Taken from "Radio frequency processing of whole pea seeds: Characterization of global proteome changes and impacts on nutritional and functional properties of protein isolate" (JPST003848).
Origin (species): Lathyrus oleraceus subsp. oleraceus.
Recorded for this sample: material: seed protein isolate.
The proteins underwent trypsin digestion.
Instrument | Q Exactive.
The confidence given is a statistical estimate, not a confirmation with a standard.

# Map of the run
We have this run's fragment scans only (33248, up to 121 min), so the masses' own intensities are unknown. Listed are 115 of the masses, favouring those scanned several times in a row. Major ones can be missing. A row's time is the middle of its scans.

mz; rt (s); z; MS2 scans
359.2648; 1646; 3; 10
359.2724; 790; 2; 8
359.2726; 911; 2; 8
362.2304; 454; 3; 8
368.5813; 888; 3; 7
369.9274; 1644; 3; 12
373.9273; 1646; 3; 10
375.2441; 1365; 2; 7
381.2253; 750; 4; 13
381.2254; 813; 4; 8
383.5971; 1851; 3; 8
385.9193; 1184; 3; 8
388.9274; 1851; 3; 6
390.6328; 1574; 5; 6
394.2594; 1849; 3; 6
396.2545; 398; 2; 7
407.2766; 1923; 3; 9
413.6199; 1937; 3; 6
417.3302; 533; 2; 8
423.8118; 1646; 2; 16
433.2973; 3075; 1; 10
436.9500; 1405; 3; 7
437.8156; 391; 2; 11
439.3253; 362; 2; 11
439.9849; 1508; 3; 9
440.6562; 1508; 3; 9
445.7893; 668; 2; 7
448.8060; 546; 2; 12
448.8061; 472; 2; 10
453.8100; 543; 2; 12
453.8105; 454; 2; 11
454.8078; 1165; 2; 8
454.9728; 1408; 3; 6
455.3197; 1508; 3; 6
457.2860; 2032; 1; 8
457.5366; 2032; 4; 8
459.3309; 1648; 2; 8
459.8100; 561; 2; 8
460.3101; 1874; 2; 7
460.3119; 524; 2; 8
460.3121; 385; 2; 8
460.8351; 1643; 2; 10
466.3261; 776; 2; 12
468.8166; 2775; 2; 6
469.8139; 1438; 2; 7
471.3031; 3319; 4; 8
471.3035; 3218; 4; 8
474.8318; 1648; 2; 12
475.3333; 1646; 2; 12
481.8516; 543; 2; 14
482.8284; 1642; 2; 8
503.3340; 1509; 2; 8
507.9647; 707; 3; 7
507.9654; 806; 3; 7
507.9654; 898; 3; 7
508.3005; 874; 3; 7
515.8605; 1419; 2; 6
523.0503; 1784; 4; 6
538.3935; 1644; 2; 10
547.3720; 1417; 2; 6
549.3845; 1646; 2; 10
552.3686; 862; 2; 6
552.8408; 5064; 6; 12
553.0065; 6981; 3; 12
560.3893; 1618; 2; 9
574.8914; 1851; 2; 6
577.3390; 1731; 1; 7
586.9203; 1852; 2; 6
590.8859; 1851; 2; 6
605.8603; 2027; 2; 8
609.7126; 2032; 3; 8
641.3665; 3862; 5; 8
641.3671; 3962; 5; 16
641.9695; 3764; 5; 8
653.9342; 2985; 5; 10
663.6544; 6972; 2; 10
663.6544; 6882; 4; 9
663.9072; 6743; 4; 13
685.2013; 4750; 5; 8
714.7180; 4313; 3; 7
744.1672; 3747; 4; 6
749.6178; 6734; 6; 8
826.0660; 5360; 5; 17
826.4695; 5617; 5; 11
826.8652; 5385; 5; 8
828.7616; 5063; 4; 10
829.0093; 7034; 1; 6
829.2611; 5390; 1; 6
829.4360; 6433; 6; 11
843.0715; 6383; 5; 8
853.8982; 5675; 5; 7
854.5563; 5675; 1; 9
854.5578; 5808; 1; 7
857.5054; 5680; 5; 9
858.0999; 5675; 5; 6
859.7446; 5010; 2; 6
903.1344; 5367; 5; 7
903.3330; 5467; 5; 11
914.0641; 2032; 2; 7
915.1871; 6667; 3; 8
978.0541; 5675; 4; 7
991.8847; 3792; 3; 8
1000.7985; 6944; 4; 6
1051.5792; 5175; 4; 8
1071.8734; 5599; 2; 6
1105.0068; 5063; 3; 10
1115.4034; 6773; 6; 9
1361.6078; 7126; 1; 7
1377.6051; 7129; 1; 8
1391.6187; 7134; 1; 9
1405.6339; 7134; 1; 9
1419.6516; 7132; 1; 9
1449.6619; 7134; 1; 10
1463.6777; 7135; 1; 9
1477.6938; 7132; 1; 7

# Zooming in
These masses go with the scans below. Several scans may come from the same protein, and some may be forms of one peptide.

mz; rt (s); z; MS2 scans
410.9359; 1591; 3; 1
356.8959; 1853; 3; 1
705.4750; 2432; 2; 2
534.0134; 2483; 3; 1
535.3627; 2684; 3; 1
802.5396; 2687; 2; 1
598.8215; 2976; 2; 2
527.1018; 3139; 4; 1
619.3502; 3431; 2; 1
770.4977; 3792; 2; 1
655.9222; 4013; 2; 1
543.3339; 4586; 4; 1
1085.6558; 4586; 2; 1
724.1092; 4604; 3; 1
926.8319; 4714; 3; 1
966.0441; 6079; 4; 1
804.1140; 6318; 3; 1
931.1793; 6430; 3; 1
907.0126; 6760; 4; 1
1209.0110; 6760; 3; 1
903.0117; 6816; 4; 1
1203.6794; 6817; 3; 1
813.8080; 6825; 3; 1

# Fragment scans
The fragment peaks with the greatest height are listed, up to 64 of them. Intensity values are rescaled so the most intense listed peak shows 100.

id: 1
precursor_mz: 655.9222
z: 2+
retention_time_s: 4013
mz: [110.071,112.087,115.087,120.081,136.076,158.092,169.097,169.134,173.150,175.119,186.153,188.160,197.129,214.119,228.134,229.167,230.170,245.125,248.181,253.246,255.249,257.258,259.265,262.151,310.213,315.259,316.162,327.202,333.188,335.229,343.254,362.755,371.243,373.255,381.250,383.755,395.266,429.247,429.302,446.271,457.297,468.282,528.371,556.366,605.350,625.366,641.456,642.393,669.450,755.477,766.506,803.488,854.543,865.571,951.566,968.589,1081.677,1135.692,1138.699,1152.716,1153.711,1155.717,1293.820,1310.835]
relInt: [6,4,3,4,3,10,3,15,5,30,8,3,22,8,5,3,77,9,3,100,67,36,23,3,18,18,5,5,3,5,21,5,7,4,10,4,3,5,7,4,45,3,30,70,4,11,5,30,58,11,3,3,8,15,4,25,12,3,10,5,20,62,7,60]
Peptide call: [TMT6plex]-LNVIPVLASR, high
Protein: Sucrose-phosphate synthase (KIW84_041248, A0A9D4X7K4)
Identified fragments:
| m/z | ion |
|---|---|
| 112.087 | immonium R-NH3 |
| 158.092 | y1-NH3 |
| 175.119 | y1 |
| 230.170 | intact tag |
| 245.125 | y2-NH3 |
| 262.151 | y2 |
| 310.213 | int. VIP |
| 315.259 | a1 |
| 316.162 | y3-NH3 |
| 327.202 | int. NVI |
| 333.188 | y3 |
| 343.254 | b1 |
| 381.250 | int. PVLA |
| 429.247 | y4-NH3 |
| 429.302 | a2 |
| 446.271 | y4 |
| 457.297 | b2 |
| 468.282 | int. PVLAS |
| 528.371 | a3 |
| 556.366 | b3 |
| 625.366 | y6-NH3 |
| 641.456 | a4 |
| 642.393 | y6 |
| 669.450 | b4 |
| 755.477 | y7 |
| 766.506 | b5 |
| 854.543 | y8 |
| 865.571 | b6 |
| 951.566 | y9-NH3 |
| 968.589 | y9 |
| 1310.835 | parent |

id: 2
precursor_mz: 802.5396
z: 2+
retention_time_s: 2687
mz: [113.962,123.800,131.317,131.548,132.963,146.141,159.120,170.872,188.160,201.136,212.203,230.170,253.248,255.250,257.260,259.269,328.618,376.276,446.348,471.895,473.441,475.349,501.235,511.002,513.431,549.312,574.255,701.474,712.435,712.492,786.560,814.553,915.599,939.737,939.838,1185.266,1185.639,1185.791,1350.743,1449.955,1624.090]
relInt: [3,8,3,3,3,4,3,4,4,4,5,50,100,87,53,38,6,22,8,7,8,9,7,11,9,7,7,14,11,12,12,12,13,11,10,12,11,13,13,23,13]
Peptide call: [TMT6plex]-K[TMT6plex]NITTLVK[TMT6plex], fairly high
Protein: Sucrose-phosphate synthase (KIW84_041248, A0A9D4X7K4)
Identified fragments:
| m/z | ion |
|---|---|
| 230.170 | intact tag |
| 376.276 | y1 |
| 475.349 | y2 |
| 701.474 | b2 |
| 786.560 | a3 |
| 814.553 | b3 |
| 915.599 | b4 |

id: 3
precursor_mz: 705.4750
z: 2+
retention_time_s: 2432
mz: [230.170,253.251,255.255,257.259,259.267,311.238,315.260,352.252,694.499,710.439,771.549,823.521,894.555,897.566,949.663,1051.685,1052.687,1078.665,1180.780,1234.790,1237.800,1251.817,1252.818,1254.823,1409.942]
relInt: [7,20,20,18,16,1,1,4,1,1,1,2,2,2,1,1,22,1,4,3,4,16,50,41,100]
Peptide call: no confident match

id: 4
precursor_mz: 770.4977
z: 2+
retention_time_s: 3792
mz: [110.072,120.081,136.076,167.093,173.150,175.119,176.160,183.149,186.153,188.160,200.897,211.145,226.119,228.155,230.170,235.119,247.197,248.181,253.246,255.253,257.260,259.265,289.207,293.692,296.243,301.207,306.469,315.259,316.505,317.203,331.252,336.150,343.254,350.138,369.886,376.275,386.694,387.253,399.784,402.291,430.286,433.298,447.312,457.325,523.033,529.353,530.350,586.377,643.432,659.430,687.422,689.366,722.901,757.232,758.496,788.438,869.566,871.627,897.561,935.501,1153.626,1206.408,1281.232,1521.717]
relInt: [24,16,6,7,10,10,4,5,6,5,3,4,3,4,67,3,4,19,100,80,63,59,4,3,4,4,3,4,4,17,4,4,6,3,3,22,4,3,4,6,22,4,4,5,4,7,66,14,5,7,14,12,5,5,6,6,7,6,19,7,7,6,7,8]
Peptide call: [TMT6plex]-SLVGTPLIPGK[TMT6plex], high
Protein: glucan endo-1,3-beta-D-glucosidase (KIW84_050188, A0A9D5AC29)
Identified fragments:
| m/z | ion |
|---|---|
| 230.170 | intact tag |
| 289.207 | a1 |
| 317.203 | b1 |
| 376.275 | y1 |
| 402.291 | a2 |
| 430.286 | b2 |
| 433.298 | y2 |
| 529.353 | b3 |
| 530.350 | y3 |
| 586.377 | b4 |
| 643.432 | y4 |
| 659.430 | a5 |
| 687.422 | b5 |
| 869.566 | a7 |
| 897.561 | b7 |

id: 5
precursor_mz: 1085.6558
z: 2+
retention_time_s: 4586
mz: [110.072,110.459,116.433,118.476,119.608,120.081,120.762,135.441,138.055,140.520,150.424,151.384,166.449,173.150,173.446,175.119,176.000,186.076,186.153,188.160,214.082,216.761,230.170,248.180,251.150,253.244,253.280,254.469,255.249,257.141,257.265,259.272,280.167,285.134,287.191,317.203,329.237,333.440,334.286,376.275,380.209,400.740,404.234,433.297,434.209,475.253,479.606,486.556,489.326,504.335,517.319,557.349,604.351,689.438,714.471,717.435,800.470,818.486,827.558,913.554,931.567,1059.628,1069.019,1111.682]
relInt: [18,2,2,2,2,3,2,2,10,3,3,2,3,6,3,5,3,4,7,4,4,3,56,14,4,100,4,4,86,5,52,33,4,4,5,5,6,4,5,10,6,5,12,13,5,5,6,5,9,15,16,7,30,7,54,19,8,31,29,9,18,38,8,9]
Peptide call: [TMT6plex]-SSLSLTLQHFLPLAGK[TMT6plex], high
Protein: Uncharacterized protein (KIW84_036123, A0A9D4Y434)
Identified fragments:
| m/z | ion |
|---|---|
| 110.072 | immonium H |
| 120.081 | immonium F |
| 230.170 | intact tag |
| 257.141 | int. HF-CO |
| 285.134 | int. HF |
| 317.203 | b1 |
| 376.275 | y1 |
| 404.234 | b2 |
| 433.297 | y2 |
| 489.326 | a3 |
| 504.335 | y3 |
| 517.319 | b3 |
| 604.351 | b4 |
| 689.438 | a5 |
| 714.471 | y5 |
| 717.435 | b5 |
| 800.470 | b6-H2O |
| 818.486 | b6 |
| 827.558 | y6 |
| 913.554 | b7-H2O |
| 931.567 | b7 |
| 1059.628 | b8 |
| 1111.682 | y8 |

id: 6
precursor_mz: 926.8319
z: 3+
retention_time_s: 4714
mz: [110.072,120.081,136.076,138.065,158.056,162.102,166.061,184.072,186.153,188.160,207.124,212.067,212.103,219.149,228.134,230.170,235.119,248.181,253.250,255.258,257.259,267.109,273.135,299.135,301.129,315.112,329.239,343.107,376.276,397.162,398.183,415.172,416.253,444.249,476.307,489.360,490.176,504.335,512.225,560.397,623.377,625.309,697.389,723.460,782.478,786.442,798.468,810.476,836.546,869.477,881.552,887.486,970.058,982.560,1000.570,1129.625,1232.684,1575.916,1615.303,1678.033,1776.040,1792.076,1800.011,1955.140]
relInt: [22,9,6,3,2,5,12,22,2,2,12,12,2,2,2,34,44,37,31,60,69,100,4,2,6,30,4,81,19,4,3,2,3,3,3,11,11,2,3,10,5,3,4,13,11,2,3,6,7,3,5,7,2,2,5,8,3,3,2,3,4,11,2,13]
Peptide call: [TMT6plex]-VFFYTLPISQSHPSFFFQK[TMT6plex], fairly high
Protein: a variant or close relative of Uncharacterized protein (KIW84_036123, A0A9D4Y434)
Identified fragments:
| m/z | ion |
|---|---|
| 110.072 | immonium H |
| 120.081 | immonium F |
| 136.076 | immonium Y |
| 230.170 | intact tag |
| 329.239 | b1 |
| 376.276 | y1 |
| 476.307 | b2 |
| 504.335 | y2 |
| 623.377 | b3 |
| 786.442 | b4 |
| 798.468 | y4 |
| 869.477 | b5-H2O |
| 887.486 | b5 |
| 982.560 | b6-H2O |
| 1000.570 | b6 |
| 1129.625 | y7 |

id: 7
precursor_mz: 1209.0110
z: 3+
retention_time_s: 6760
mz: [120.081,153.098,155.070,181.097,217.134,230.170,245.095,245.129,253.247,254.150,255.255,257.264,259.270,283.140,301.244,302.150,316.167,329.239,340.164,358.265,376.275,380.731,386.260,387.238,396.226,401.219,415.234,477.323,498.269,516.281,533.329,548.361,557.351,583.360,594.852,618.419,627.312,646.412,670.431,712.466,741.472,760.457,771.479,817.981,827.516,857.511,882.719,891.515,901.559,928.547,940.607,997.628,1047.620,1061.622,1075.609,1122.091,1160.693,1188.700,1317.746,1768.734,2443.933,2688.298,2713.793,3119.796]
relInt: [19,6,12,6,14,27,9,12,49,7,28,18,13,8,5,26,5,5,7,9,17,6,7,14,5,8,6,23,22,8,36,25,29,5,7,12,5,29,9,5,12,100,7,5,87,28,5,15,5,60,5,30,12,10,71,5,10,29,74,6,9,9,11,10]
Peptide call: [TMT6plex]-GVFINPAFIEPFGLTLIEAAAYGLPM[Oxidation]VATK[TMT6plex], fairly high
Protein: Sucrose-phosphate synthase (KIW84_041248, A0A9D4X7K4)
Identified fragments:
| m/z | ion |
|---|---|
| 120.081 | immonium F |
| 217.134 | int. PF-CO |
| 230.170 | intact tag |
| 245.095 | int. PM[Oxidation] |
| 245.129 | int. PF |
| 283.140 | int. NPA |
| 302.150 | int. PFG |
| 316.167 | int. PAF |
| 358.265 | a2 |
| 376.275 | y1 |
| 386.260 | b2 |
| 396.226 | int. INPA |
| 415.234 | int. PFGL |
| 477.323 | y2 |
| 516.281 | int. PFGLT |
| 533.329 | b3 |
| 548.361 | y3 |
| 618.419 | a4 |
| 646.412 | b4 |
| 760.457 | b5 |
| 827.516 | y6-CH4SO |
| 857.511 | b6 |
| 891.515 | y6 |
| 928.547 | b7 |
| 940.607 | y7-CH4SO |
| 997.628 | y8-CH4SO |
| 1047.620 | a8 |
| 1061.622 | y8 |
| 1075.609 | b8 |
| 1160.693 | y9-CH4SO |
| 1188.700 | b9 |
| 1317.746 | b10 |

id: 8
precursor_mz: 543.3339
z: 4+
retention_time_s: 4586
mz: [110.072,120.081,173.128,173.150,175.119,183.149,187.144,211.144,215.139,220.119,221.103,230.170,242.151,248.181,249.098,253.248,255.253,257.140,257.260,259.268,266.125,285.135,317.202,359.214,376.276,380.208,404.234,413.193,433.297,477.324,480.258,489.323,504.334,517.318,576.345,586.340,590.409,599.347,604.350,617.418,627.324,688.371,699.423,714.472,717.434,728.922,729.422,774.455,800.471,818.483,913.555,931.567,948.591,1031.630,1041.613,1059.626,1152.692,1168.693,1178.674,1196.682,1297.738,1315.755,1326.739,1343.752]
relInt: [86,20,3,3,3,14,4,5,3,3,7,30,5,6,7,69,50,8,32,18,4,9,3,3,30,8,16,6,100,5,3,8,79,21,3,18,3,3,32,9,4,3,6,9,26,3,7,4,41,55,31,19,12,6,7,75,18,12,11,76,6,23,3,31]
Same neutral mass as scan 5, at another charge and at about the same time. Recurring here: scan 5's b5, b6, b7, b8, y1, y2, y3 and y5.
Peptide call: [TMT6plex]-SSLSLTLQHFLPLAGK[TMT6plex], high
Protein: Uncharacterized protein (KIW84_036123, A0A9D4Y434)
Identified fragments:
| m/z | ion |
|---|---|
| 110.072 | immonium H |
| 120.081 | immonium F |
| 183.149 | int. LP-CO |
| 187.144 | int. LT-CO |
| 211.144 | int. LP |
| 215.139 | int. LT |
| 230.170 | intact tag |
| 242.151 | int. LQ |
| 257.140 | int. HF-CO |
| 266.125 | int. QH |
| 285.135 | int. HF |
| 317.202 | b1 |
| 376.276 | y1 |
| 404.234 | b2 |
| 413.193 | int. QHF |
| 433.297 | y2 |
| 480.258 | int. TLQH |
| 489.323 | a3 |
| 504.334 | y3 |
| 517.318 | b3 |
| 586.340 | b4-H2O |
| 604.350 | b4 |
| 617.418 | y4 |
| 699.423 | b5-H2O |
| 714.472 | y5 |
| 717.434 | b5 |
| 728.922 | b11²⁺ |
| 800.471 | b6-H2O |
| 818.483 | b6 |
| 913.555 | b7-H2O |
| 931.567 | b7 |
| 1031.630 | a8 |
| 1041.613 | b8-H2O |
| 1059.626 | b8 |
| 1168.693 | a9 |
| 1178.674 | b9-H2O |
| 1196.682 | b9 |
| 1315.755 | a10 |
| 1343.752 | b10 |

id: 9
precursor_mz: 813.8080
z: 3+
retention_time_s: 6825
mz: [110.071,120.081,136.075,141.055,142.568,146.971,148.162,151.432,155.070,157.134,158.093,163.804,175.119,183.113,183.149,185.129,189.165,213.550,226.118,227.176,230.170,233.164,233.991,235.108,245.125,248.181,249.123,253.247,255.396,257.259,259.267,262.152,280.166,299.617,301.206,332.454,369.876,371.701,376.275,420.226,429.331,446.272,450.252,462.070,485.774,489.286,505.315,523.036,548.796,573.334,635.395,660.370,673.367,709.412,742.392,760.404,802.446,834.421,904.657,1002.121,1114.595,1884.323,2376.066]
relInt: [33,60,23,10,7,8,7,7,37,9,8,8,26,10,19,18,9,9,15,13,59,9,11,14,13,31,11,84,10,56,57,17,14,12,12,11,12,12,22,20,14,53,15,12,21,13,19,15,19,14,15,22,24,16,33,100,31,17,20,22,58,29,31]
Peptide call: [TMT6plex]-SLGADSPISGLIALLAAVDALSR, fairly high
Protein: Nicastrin (KIW84_053520, A0A9D4WT59)
Identified fragments:
| m/z | ion |
|---|---|
| 158.093 | y1-NH3 |
| 175.119 | y1 |
| 230.170 | intact tag |
| 245.125 | y2-NH3 |
| 262.152 | y2 |
| 446.272 | y4 |
| 660.370 | y6 |
| 673.367 | b5 |
| 742.392 | b6-H2O |
| 760.404 | b6 |
| 802.446 | y8 |
| 1114.595 | b10 |

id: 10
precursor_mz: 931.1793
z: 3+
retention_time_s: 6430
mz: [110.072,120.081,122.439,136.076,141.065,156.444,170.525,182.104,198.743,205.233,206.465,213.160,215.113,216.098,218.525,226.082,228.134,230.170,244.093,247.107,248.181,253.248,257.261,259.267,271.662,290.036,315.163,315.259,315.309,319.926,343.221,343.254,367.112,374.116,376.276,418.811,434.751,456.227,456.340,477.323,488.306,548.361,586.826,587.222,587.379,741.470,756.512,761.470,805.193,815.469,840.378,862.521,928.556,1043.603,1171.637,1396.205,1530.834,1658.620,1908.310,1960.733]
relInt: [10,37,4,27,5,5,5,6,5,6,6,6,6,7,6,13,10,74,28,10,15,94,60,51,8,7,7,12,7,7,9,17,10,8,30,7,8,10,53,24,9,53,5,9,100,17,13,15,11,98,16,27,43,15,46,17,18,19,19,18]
Peptide call: [TMT6plex]-ILMPMINEAFYTLYTNVATK[TMT6plex], high
Protein: 3-hydroxybutyryl-CoA dehydrogenase (KIW84_044366, A0A9D4XI31)
Identified fragments:
| m/z | ion |
|---|---|
| 120.081 | immonium F |
| 136.076 | immonium Y |
| 216.098 | int. TN |
| 226.082 | int. NE-H2O |
| 228.134 | int. IN |
| 230.170 | intact tag |
| 244.093 | int. NE |
| 315.259 | a1 |
| 343.254 | b1 |
| 376.276 | y1 |
| 456.227 | int. PMIN |
| 456.340 | b2 |
| 477.323 | y2 |
| 548.361 | y3 |
| 587.379 | b3 |
| 761.470 | y5 |
| 815.469 | b5 |
| 862.521 | y6 |
| 928.556 | b6 |
| 1171.637 | b8 |

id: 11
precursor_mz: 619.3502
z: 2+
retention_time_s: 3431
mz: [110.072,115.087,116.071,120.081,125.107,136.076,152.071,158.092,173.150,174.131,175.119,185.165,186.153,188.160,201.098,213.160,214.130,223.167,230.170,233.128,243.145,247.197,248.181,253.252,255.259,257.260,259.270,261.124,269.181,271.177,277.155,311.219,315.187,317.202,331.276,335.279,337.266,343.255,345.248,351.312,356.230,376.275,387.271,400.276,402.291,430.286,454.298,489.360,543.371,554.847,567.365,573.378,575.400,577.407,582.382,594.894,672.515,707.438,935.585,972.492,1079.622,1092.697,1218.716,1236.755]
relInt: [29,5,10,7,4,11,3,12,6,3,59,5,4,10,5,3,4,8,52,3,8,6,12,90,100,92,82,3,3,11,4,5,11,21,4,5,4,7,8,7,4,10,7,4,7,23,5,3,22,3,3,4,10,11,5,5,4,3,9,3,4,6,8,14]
Peptide call: unidentified

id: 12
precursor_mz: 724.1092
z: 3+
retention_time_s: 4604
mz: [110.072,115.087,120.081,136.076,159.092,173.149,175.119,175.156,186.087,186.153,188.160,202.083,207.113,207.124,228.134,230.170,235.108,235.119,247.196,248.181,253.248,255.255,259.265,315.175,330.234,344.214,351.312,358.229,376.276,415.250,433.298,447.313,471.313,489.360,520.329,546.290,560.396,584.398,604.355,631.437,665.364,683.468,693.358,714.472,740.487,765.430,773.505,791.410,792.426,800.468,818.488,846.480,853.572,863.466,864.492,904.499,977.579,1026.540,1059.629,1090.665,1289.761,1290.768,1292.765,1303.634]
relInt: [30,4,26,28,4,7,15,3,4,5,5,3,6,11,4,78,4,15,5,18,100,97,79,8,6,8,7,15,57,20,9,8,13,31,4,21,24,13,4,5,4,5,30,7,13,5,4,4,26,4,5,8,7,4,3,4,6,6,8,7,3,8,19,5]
Same neutral mass as scan 8, at another charge and at about the same time. Shared peaks include scan 8's b4, b6, b8, y1, y2 and y5.
Peptide call: [TMT6plex]-SSLSLTLQHFLPLAGK[TMT6plex], fairly high
Protein: Uncharacterized protein (KIW84_036123, A0A9D4Y434)
Identified fragments:
| m/z | ion |
|---|---|
| 110.072 | immonium H |
| 120.081 | immonium F |
| 230.170 | intact tag |
| 376.276 | y1 |
| 433.298 | y2 |
| 604.355 | b4 |
| 714.472 | y5 |
| 800.468 | b6-H2O |
| 818.488 | b6 |
| 1059.629 | b8 |
Probably mixed in: [TMT6plex]-QLLVGLVSSFR/2 at m/z 724.45, with y1 175.119, b2 471.313, b3 584.398, b4 683.468, b5 740.487, y7 765.430, b6 853.572, y8 864.492, y9 977.579, y10 1090.665

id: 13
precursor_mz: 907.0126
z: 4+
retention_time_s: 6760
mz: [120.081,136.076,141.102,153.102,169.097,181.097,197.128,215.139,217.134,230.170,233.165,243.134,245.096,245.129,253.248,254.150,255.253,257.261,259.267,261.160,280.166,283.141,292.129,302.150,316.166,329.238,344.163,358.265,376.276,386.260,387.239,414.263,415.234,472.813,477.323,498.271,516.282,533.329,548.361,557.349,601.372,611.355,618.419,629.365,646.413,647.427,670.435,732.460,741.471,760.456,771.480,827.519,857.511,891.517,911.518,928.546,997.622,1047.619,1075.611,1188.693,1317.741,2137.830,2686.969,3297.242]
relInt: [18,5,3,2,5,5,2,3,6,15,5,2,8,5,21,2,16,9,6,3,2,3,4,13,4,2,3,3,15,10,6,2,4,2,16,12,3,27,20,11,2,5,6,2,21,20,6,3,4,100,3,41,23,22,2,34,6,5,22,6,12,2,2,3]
Same neutral mass as scan 7, in a different charge state and at about the same time. Shared peaks include scan 7's b7, b8, b9, b10, y1, y2, y3 and y6.
Peptide call: [TMT6plex]-GVFINPAFIEPFGLTLIEAAAYGLPM[Oxidation]VATK[TMT6plex], fairly high
Protein: Sucrose-phosphate synthase (KIW84_041248, A0A9D4X7K4)
Identified fragments:
| m/z | ion |
|---|---|
| 120.081 | immonium F |
| 136.076 | immonium Y |
| 141.102 | int. PA-CO |
| 169.097 | int. PA |
| 197.128 | int. LT-H2O |
| 215.139 | int. LT |
| 217.134 | int. PF-CO |
| 230.170 | intact tag |
| 233.165 | int. FI-CO |
| 243.134 | int. IE |
| 245.096 | int. PM[Oxidation] |
| 245.129 | int. PF |
| 261.160 | int. FI |
| 283.141 | int. NPA |
| 292.129 | int. AYG |
| 302.150 | int. PFG |
| 316.166 | int. PAF |
| 344.163 | int. PM[Oxidation]V |
| 358.265 | a2 |
| 376.276 | y1 |
| 386.260 | b2 |
| 415.234 | int. PFGL |
| 477.323 | y2 |
| 516.282 | int. PFGLT |
| 533.329 | b3 |
| 548.361 | y3 |
| 618.419 | a4 |
| 629.365 | int. PFGLTL |
| 646.413 | b4 |
| 647.427 | y4 |
| 732.460 | a5 |
| 760.456 | b5 |
| 827.519 | y6-CH4SO |
| 857.511 | b6 |
| 891.517 | y6 |
| 911.518 | b7-NH3 |
| 928.546 | b7 |
| 997.622 | y8-CH4SO |
| 1047.619 | a8 |
| 1075.611 | b8 |
| 1188.693 | b9 |
| 1317.741 | b10 |

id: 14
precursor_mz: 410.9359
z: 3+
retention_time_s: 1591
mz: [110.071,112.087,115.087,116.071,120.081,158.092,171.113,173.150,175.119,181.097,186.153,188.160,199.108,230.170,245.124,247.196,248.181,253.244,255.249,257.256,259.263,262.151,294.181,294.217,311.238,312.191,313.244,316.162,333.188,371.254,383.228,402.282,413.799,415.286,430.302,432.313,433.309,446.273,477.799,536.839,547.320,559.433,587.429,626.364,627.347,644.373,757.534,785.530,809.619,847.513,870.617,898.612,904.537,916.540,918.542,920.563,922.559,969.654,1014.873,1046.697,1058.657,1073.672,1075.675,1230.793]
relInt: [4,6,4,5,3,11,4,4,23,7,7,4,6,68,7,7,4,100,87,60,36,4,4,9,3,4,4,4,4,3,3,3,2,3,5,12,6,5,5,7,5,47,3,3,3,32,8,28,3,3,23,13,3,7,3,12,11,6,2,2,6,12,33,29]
Peptide call: [TMT6plex]-K[TMT6plex]GLP[Oxidation]VSR, medium
Protein: Serine aminopeptidase S33 domain-containing protein (KIW84_010727, A0A9D5BBR5), if the peptide is right
Identified fragments:
| m/z | ion |
|---|---|
| 112.087 | immonium R-NH3 |
| 158.092 | y1-NH3 |
| 175.119 | y1 |
| 230.170 | intact tag |
| 245.124 | y2-NH3 |
| 262.151 | y2 |
| 294.181 | y5²⁺ |
| 294.217 | b1²⁺ |
| 559.433 | a1 |
| 587.429 | b1 |
| 626.364 | y6-H2O |
| 627.347 | y6-NH3 |
| 644.373 | y6 |
| 757.534 | b3 |
| 969.654 | b5 |
| 1230.793 | parent |

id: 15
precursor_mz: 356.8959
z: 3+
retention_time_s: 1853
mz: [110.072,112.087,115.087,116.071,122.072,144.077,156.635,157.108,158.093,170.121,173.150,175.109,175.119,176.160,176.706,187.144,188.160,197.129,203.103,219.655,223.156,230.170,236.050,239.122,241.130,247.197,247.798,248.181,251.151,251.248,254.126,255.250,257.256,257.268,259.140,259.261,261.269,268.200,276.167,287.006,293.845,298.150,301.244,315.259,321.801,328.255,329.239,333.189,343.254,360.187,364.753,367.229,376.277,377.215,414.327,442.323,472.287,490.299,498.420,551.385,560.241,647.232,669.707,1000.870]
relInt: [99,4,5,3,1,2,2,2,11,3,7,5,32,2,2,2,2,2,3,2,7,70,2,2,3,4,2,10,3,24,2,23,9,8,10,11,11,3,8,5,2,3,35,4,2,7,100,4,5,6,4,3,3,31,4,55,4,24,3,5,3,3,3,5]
Peptide call: [TMT6plex]-VLHITTR, high
Protein: 40S ribosomal protein S20-2 (KIW84_032392, A0A9D4XT03)
Identified fragments:
| m/z | ion |
|---|---|
| 110.072 | immonium H |
| 112.087 | immonium R-NH3 |
| 157.108 | y1-H2O |
| 158.093 | y1-NH3 |
| 175.109 | int. TT-CO |
| 175.119 | y1 |
| 203.103 | int. TT |
| 223.156 | int. LH-CO |
| 230.170 | intact tag |
| 251.151 | int. LH |
| 259.140 | y2-NH3 |
| 276.167 | y2 |
| 301.244 | a1 |
| 329.239 | b1 |
| 360.187 | y3-NH3 |
| 377.215 | y3 |
| 414.327 | a2 |
| 442.323 | b2 |
| 472.287 | y4-H2O |
| 490.299 | y4 |
| 551.385 | a3 |

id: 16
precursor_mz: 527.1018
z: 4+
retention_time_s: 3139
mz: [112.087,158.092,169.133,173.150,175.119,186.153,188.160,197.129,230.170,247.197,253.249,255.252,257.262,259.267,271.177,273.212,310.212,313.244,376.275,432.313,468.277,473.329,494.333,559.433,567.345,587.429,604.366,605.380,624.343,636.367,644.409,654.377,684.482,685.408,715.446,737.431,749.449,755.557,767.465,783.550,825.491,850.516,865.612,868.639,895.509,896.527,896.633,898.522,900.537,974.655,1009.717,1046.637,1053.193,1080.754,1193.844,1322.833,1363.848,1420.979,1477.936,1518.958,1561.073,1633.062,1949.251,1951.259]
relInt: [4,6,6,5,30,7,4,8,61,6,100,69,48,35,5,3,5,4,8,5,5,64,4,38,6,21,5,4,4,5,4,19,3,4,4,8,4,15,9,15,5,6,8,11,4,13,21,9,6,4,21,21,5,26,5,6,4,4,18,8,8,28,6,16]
Peptide call: [TMT6plex]-K[TMT6plex]PVILALARPDPK[TMT6plex], high
Protein: Sucrose-phosphate synthase (KIW84_041248, A0A9D4X7K4)
Identified fragments:
| m/z | ion |
|---|---|
| 112.087 | immonium R-NH3 |
| 230.170 | intact tag |
| 310.212 | int. PVI |
| 376.275 | y1 |
| 473.329 | y2 |
| 494.333 | int. PVILA |
| 559.433 | a1 |
| 587.429 | b1 |
| 605.380 | y9²⁺ |
| 684.482 | b2 |
| 685.408 | y4 |
| 755.557 | a3 |
| 783.550 | b3 |
| 868.639 | a4 |
| 896.633 | b4 |
| 1009.717 | b5 |
| 1053.193 | parent²⁺ |
| 1080.754 | b6 |
| 1193.844 | b7 |
| 1322.833 | y10 |
| 1420.979 | b9 |
| 1518.958 | y12 |
| 1633.062 | b11 |

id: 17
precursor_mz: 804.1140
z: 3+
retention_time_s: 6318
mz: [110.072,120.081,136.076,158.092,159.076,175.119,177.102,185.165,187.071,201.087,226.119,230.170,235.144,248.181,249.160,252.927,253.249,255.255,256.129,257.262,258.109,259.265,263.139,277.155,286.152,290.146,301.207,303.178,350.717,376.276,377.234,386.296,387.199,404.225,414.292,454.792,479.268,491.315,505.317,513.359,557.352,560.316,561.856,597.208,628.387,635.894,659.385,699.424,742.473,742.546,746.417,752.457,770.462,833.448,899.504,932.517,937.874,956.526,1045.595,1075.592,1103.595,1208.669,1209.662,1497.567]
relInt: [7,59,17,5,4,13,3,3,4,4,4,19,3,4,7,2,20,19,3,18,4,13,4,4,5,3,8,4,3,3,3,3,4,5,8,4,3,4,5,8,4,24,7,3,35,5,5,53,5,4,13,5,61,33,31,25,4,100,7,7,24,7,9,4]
Peptide call: [TMT6plex]-AIVDAAEGFVYLVSSVGVTGAR, high
Protein: CTPxI, variant 2 (KIW84_031560, A0A9D4XRJ6)
Identified fragments:
| m/z | ion |
|---|---|
| 120.081 | immonium F |
| 136.076 | immonium Y |
| 158.092 | y1-NH3 |
| 159.076 | int. TG |
| 175.119 | y1 |
| 187.071 | int. DA |
| 201.087 | int. AE |
| 230.170 | intact tag |
| 235.144 | int. VY-CO |
| 249.160 | int. YL-CO |
| 258.109 | int. DAA |
| 263.139 | int. VY |
| 277.155 | int. YL |
| 286.152 | y3-NH3 |
| 301.207 | b1 |
| 303.178 | y3 |
| 386.296 | a2 |
| 387.199 | y4-NH3 |
| 404.225 | y4 |
| 414.292 | b2 |
| 513.359 | b3 |
| 560.316 | y6 |
| 628.387 | b4 |
| 659.385 | y7 |
| 699.424 | b5 |
| 746.417 | y8 |
| 752.457 | b6-H2O |
| 770.462 | b6 |
| 833.448 | y9 |
| 899.504 | b7 |
| 932.517 | y10 |
| 956.526 | b8 |
| 1045.595 | y11 |
| 1075.592 | a9 |
| 1103.595 | b9 |
| 1208.669 | y12 |
| 1209.662 | y12 iso1 |

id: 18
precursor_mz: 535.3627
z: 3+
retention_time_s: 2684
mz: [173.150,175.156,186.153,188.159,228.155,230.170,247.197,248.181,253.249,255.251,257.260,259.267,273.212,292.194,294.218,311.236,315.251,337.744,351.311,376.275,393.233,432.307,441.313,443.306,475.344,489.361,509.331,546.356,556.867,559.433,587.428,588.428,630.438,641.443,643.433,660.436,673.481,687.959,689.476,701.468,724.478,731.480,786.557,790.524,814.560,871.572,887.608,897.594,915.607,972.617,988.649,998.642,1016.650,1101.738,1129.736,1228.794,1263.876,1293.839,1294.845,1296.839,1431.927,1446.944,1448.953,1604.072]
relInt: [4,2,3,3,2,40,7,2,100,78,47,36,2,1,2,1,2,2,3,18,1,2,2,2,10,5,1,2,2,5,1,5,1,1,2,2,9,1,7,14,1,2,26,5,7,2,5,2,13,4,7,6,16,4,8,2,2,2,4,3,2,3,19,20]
The same neutral mass as scan 2, at another charge and at about the same time. Shared peaks include scan 2's b2, b3, b4, y1 and y2.
Peptide call: [TMT6plex]-K[TMT6plex]NITTLVK[TMT6plex], high
Protein: Sucrose-phosphate synthase (KIW84_041248, A0A9D4X7K4)
Identified fragments:
| m/z | ion |
|---|---|
| 230.170 | intact tag |
| 294.218 | b1²⁺ |
| 376.275 | y1 |
| 443.306 | y6-H2O²⁺ |
| 475.344 | y2 |
| 509.331 | y7²⁺ |
| 559.433 | a1 |
| 587.428 | b1 |
| 588.428 | y3 |
| 673.481 | a2 |
| 689.476 | y4 |
| 701.468 | b2 |
| 786.557 | a3 |
| 790.524 | y5 |
| 814.560 | b3 |
| 887.608 | a4 |
| 897.594 | b4-H2O |
| 915.607 | b4 |
| 988.649 | a5 |
| 998.642 | b5-H2O |
| 1016.650 | b5 |
| 1101.738 | a6 |
| 1129.736 | b6 |
| 1228.794 | b7 |
| 1604.072 | parent |

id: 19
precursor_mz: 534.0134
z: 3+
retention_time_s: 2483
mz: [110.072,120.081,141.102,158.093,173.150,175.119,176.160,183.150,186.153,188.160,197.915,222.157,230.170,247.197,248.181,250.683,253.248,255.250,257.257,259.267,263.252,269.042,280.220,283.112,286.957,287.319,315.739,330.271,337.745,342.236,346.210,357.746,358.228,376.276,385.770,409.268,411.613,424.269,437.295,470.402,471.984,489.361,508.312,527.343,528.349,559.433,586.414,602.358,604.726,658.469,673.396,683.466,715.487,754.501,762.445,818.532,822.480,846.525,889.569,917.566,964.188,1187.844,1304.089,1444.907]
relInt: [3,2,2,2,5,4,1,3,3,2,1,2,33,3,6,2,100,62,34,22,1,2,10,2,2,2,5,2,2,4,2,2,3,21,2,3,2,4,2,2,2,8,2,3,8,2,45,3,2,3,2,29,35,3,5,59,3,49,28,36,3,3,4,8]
Peptide call: [TMT6plex]-K[TMT6plex]AGMAPPLK[TMT6plex], high
Protein: Sucrose-phosphate synthase (KIW84_041248, A0A9D4X7K4)
Identified fragments:
| m/z | ion |
|---|---|
| 230.170 | intact tag |
| 342.236 | y4²⁺ |
| 376.276 | y1 |
| 489.361 | y2 |
| 559.433 | a1 |
| 586.414 | y3 |
| 658.469 | b2 |
| 683.466 | y4 |
| 715.487 | b3 |
| 754.501 | y5 |
| 818.532 | a4 |
| 846.525 | b4 |
| 889.569 | a5 |
| 917.566 | b5 |

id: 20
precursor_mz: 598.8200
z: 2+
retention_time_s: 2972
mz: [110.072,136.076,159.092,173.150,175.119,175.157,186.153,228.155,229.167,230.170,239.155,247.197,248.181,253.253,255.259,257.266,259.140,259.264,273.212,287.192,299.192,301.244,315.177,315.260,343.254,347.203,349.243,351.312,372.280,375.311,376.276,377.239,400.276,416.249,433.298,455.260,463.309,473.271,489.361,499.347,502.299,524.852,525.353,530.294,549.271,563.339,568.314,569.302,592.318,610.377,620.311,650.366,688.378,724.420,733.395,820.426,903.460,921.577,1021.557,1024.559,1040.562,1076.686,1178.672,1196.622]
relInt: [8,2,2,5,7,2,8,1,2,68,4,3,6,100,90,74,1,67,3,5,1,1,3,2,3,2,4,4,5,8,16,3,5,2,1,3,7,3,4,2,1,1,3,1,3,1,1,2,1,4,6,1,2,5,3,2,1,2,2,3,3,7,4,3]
Peptide call: [+229.1629]-GIC[+45.9877]ALSTTR, fairly high
Protein: Nicastrin (KIW84_053520, A0A9D4WT59)
Identified fragments:
| m/z | ion |
|---|---|
| 175.119 | y1 |
| 230.170 | intact tag |
| 259.140 | y2-NH3 |
| 287.192 | b1 |
| 372.280 | a2 |
| 400.276 | b2 |
| 549.271 | b3 |
| 592.318 | a4 |
| 620.311 | b4 |
| 733.395 | b5 |
| 820.426 | b6 |
| 903.460 | b7-H2O |

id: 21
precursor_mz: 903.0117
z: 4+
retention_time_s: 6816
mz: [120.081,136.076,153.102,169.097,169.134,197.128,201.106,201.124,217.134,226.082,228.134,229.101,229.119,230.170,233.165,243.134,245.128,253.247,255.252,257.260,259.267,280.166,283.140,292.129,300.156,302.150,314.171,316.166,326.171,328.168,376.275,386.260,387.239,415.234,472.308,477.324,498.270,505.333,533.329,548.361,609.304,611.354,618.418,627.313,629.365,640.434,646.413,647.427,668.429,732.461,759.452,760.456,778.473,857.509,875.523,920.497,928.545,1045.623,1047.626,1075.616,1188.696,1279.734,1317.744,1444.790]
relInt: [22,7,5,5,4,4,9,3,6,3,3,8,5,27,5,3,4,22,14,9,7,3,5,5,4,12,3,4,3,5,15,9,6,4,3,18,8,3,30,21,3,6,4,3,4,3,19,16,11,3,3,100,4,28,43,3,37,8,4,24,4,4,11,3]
Relative to scan 7, this peptide measures about 15.99 Da lighter. Recurring here: that scan's b6, b7, b8, b9, b10, y1, y2 and y3. Shifted by that mass: that scan's y6 to 875.523, y8 to 1045.623.
Peptide call: [TMT6plex]-GVFINPAFIEPFGLTLIEAAAYGLPMVATK[TMT6plex], high
Protein: Sucrose-phosphate synthase (KIW84_041248, A0A9D4X7K4)
Identified fragments:
| m/z | ion |
|---|---|
| 120.081 | immonium F |
| 136.076 | immonium Y |
| 169.097 | int. PA |
| 201.106 | int. PM-CO |
| 217.134 | int. PF-CO |
| 228.134 | int. IN |
| 229.101 | int. PM |
| 230.170 | intact tag |
| 243.134 | int. IE |
| 245.128 | int. PF |
| 283.140 | int. NPA |
| 292.129 | int. AYG |
| 302.150 | int. PFG |
| 314.171 | int. IEA |
| 316.166 | int. PAF |
| 328.168 | int. PMV |
| 376.275 | y1 |
| 386.260 | b2 |
| 415.234 | int. PFGL |
| 477.324 | y2 |
| 505.333 | a3 |
| 533.329 | b3 |
| 548.361 | y3 |
| 618.418 | a4 |
| 629.365 | int. PFGLTL |
| 646.413 | b4 |
| 647.427 | y4 |
| 732.461 | a5 |
| 760.456 | b5 |
| 778.473 | y5 |
| 857.509 | b6 |
| 875.523 | y6 |
| 928.545 | b7 |
| 1045.623 | y8 |
| 1047.626 | a8 |
| 1075.616 | b8 |
| 1188.696 | b9 |
| 1279.734 | y10 |
| 1317.744 | b10 |

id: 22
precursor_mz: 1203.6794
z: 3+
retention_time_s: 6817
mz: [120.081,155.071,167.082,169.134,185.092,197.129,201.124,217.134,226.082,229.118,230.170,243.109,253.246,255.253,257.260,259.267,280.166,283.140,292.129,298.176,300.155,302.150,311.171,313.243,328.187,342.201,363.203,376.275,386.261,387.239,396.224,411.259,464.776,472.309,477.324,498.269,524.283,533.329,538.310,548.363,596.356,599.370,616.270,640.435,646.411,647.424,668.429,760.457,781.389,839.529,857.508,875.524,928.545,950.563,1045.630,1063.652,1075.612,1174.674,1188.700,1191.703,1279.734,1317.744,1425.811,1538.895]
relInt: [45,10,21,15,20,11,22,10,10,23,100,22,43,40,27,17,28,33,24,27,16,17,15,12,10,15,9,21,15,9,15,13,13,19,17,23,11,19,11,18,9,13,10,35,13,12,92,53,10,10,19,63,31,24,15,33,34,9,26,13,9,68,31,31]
Same neutral mass as scan 21, at another charge and at about the same time. Shared peaks include that scan's b10, y1, y2, y3, y4, y6, y8 and y10.
Peptide call: [TMT6plex]-GVFINPAFIEPFGLTLIEAAAYGLPMVATK[TMT6plex], high
Protein: Sucrose-phosphate synthase (KIW84_041248, A0A9D4X7K4)
Identified fragments:
| m/z | ion |
|---|---|
| 120.081 | immonium F |
| 230.170 | intact tag |
| 283.140 | int. NPA |
| 292.129 | int. AYG |
| 302.150 | int. PFG |
| 376.275 | y1 |
| 386.261 | b2 |
| 396.224 | int. INPA |
| 477.324 | y2 |
| 533.329 | b3 |
| 548.363 | y3 |
| 646.411 | b4 |
| 647.424 | y4 |
| 760.457 | b5 |
| 857.508 | b6 |
| 875.524 | y6 |
| 928.545 | b7 |
| 1045.630 | y8 |
| 1075.612 | b8 |
| 1188.700 | b9 |
| 1279.734 | y10 |
| 1317.744 | b10 |

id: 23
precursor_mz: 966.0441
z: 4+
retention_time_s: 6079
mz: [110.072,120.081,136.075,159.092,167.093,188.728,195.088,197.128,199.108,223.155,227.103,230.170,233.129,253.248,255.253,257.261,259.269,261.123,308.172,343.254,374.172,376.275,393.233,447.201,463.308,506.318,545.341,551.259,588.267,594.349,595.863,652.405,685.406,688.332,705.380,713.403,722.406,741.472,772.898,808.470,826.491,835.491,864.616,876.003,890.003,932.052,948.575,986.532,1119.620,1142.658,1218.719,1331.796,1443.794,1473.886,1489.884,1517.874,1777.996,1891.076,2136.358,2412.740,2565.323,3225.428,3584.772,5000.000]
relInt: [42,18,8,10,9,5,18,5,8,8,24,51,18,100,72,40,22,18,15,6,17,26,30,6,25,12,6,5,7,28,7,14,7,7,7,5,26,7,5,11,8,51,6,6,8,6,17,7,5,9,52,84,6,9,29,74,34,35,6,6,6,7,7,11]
Peptide call: [TMT6plex]-YIPK[TMT6plex]EELWPYIPEFVDGAIGHIIQMSK[TMT6plex], high
Protein: Sucrose-phosphate synthase (KIW84_041248, A0A9D4X7K4)
Identified fragments:
| m/z | ion |
|---|---|
| 110.072 | immonium H |
| 120.081 | immonium F |
| 136.075 | immonium Y |
| 159.092 | immonium W |
| 167.093 | int. GH-CO |
| 195.088 | int. GH |
| 199.108 | int. PE-CO |
| 223.155 | y2-H2O²⁺ |
| 227.103 | int. PE |
| 230.170 | intact tag |
| 233.129 | int. PY-CO |
| 261.123 | int. PY |
| 308.172 | int. IGH |
| 374.172 | int. PEF |
| 376.275 | y1 |
| 393.233 | b1 |
| 447.201 | int. WPY |
| 463.308 | y2 |
| 506.318 | b2 |
| 545.341 | b5²⁺ |
| 588.267 | int. PEFVD |
| 594.349 | y3 |
| 705.380 | y4-NH3 |
| 713.403 | int. PK[TMT6plex]EE |
| 722.406 | y4 |
| 826.491 | int. PK[TMT6plex]EEL |
| 835.491 | y5 |
| 948.575 | y6 |
| 1142.658 | y8 |
| 1218.719 | b6 |
| 1331.796 | b7 |
| 1489.884 | a8 |
| 1517.874 | b8 |
| 1777.996 | b10 |
| 1891.076 | b11 |

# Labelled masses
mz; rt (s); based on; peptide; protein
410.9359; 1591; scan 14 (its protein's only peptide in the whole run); [TMT6plex]-K[TMT6plex]GLP[Oxidation]VSR (uncertain); Serine aminopeptidase S33 domain-containing protein (A0A9D5BBR5), if the peptide is right (rests on one peptide)
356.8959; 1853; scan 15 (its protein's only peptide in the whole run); [TMT6plex]-VLHITTR; 40S ribosomal protein S20-2 (A0A9D4XT03) (rests on one peptide)
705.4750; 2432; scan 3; not assigned; -
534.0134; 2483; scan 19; [TMT6plex]-K[TMT6plex]AGMAPPLK[TMT6plex]; Sucrose-phosphate synthase (A0A9D4X7K4)
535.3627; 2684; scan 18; [TMT6plex]-K[TMT6plex]NITTLVK[TMT6plex]; Sucrose-phosphate synthase (A0A9D4X7K4)
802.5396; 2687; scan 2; [TMT6plex]-K[TMT6plex]NITTLVK[TMT6plex]; Sucrose-phosphate synthase (A0A9D4X7K4)
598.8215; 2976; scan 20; [+229.1629]-GIC[+45.9877]ALSTTR; Nicastrin (A0A9D4WT59)
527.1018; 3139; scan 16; [TMT6plex]-K[TMT6plex]PVILALARPDPK[TMT6plex]; Sucrose-phosphate synthase (A0A9D4X7K4)
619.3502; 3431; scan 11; not assigned; -
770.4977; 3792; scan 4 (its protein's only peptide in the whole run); [TMT6plex]-SLVGTPLIPGK[TMT6plex]; glucan endo-1,3-beta-D-glucosidase (A0A9D5AC29) (rests on one peptide)
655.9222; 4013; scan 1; [TMT6plex]-LNVIPVLASR; Sucrose-phosphate synthase (A0A9D4X7K4)
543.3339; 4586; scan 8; [TMT6plex]-SSLSLTLQHFLPLAGK[TMT6plex]; Uncharacterized protein (A0A9D4Y434)
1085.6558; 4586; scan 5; [TMT6plex]-SSLSLTLQHFLPLAGK[TMT6plex]; Uncharacterized protein (A0A9D4Y434)
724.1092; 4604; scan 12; [TMT6plex]-SSLSLTLQHFLPLAGK[TMT6plex]; Uncharacterized protein (A0A9D4Y434)
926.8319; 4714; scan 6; [TMT6plex]-VFFYTLPISQSHPSFFFQK[TMT6plex]; a variant or close relative of Uncharacterized protein (A0A9D4Y434)
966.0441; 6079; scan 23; [TMT6plex]-YIPK[TMT6plex]EELWPYIPEFVDGAIGHIIQMSK[TMT6plex]; Sucrose-phosphate synthase (A0A9D4X7K4)
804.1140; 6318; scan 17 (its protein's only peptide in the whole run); [TMT6plex]-AIVDAAEGFVYLVSSVGVTGAR; CTPxI, variant 2 (A0A9D4XRJ6) (rests on one peptide)
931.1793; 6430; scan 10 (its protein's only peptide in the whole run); [TMT6plex]-ILMPMINEAFYTLYTNVATK[TMT6plex]; 3-hydroxybutyryl-CoA dehydrogenase (A0A9D4XI31) (rests on one peptide)
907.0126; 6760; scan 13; [TMT6plex]-GVFINPAFIEPFGLTLIEAAAYGLPM[Oxidation]VATK[TMT6plex]; Sucrose-phosphate synthase (A0A9D4X7K4)
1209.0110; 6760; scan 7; [TMT6plex]-GVFINPAFIEPFGLTLIEAAAYGLPM[Oxidation]VATK[TMT6plex]; Sucrose-phosphate synthase (A0A9D4X7K4)
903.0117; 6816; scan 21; [TMT6plex]-GVFINPAFIEPFGLTLIEAAAYGLPMVATK[TMT6plex]; Sucrose-phosphate synthase (A0A9D4X7K4)
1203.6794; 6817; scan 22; [TMT6plex]-GVFINPAFIEPFGLTLIEAAAYGLPMVATK[TMT6plex]; Sucrose-phosphate synthase (A0A9D4X7K4)
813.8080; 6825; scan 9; [TMT6plex]-SLGADSPISGLIALLAAVDALSR; Nicastrin (A0A9D4WT59)

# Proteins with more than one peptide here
- Scans 1, 2, 7, 13, 16, 18, 19, 21, 22 and 23: 6 peptides of Sucrose-phosphate synthase (KIW84_041248, A0A9D4X7K4). These scans cover residues 274-300, 482-502, 576-605, 927-935 and 959-968 of its 1065 residues.
- Scans 5, 6, 8 and 12: 2 peptides of Uncharacterized protein (KIW84_036123, A0A9D4Y434) or of its close relatives.
- Scans 9 and 20: 2 peptides of Nicastrin (KIW84_053520, A0A9D4WT59). These scans cover residues 260-282 and 571-579 of its 666 residues.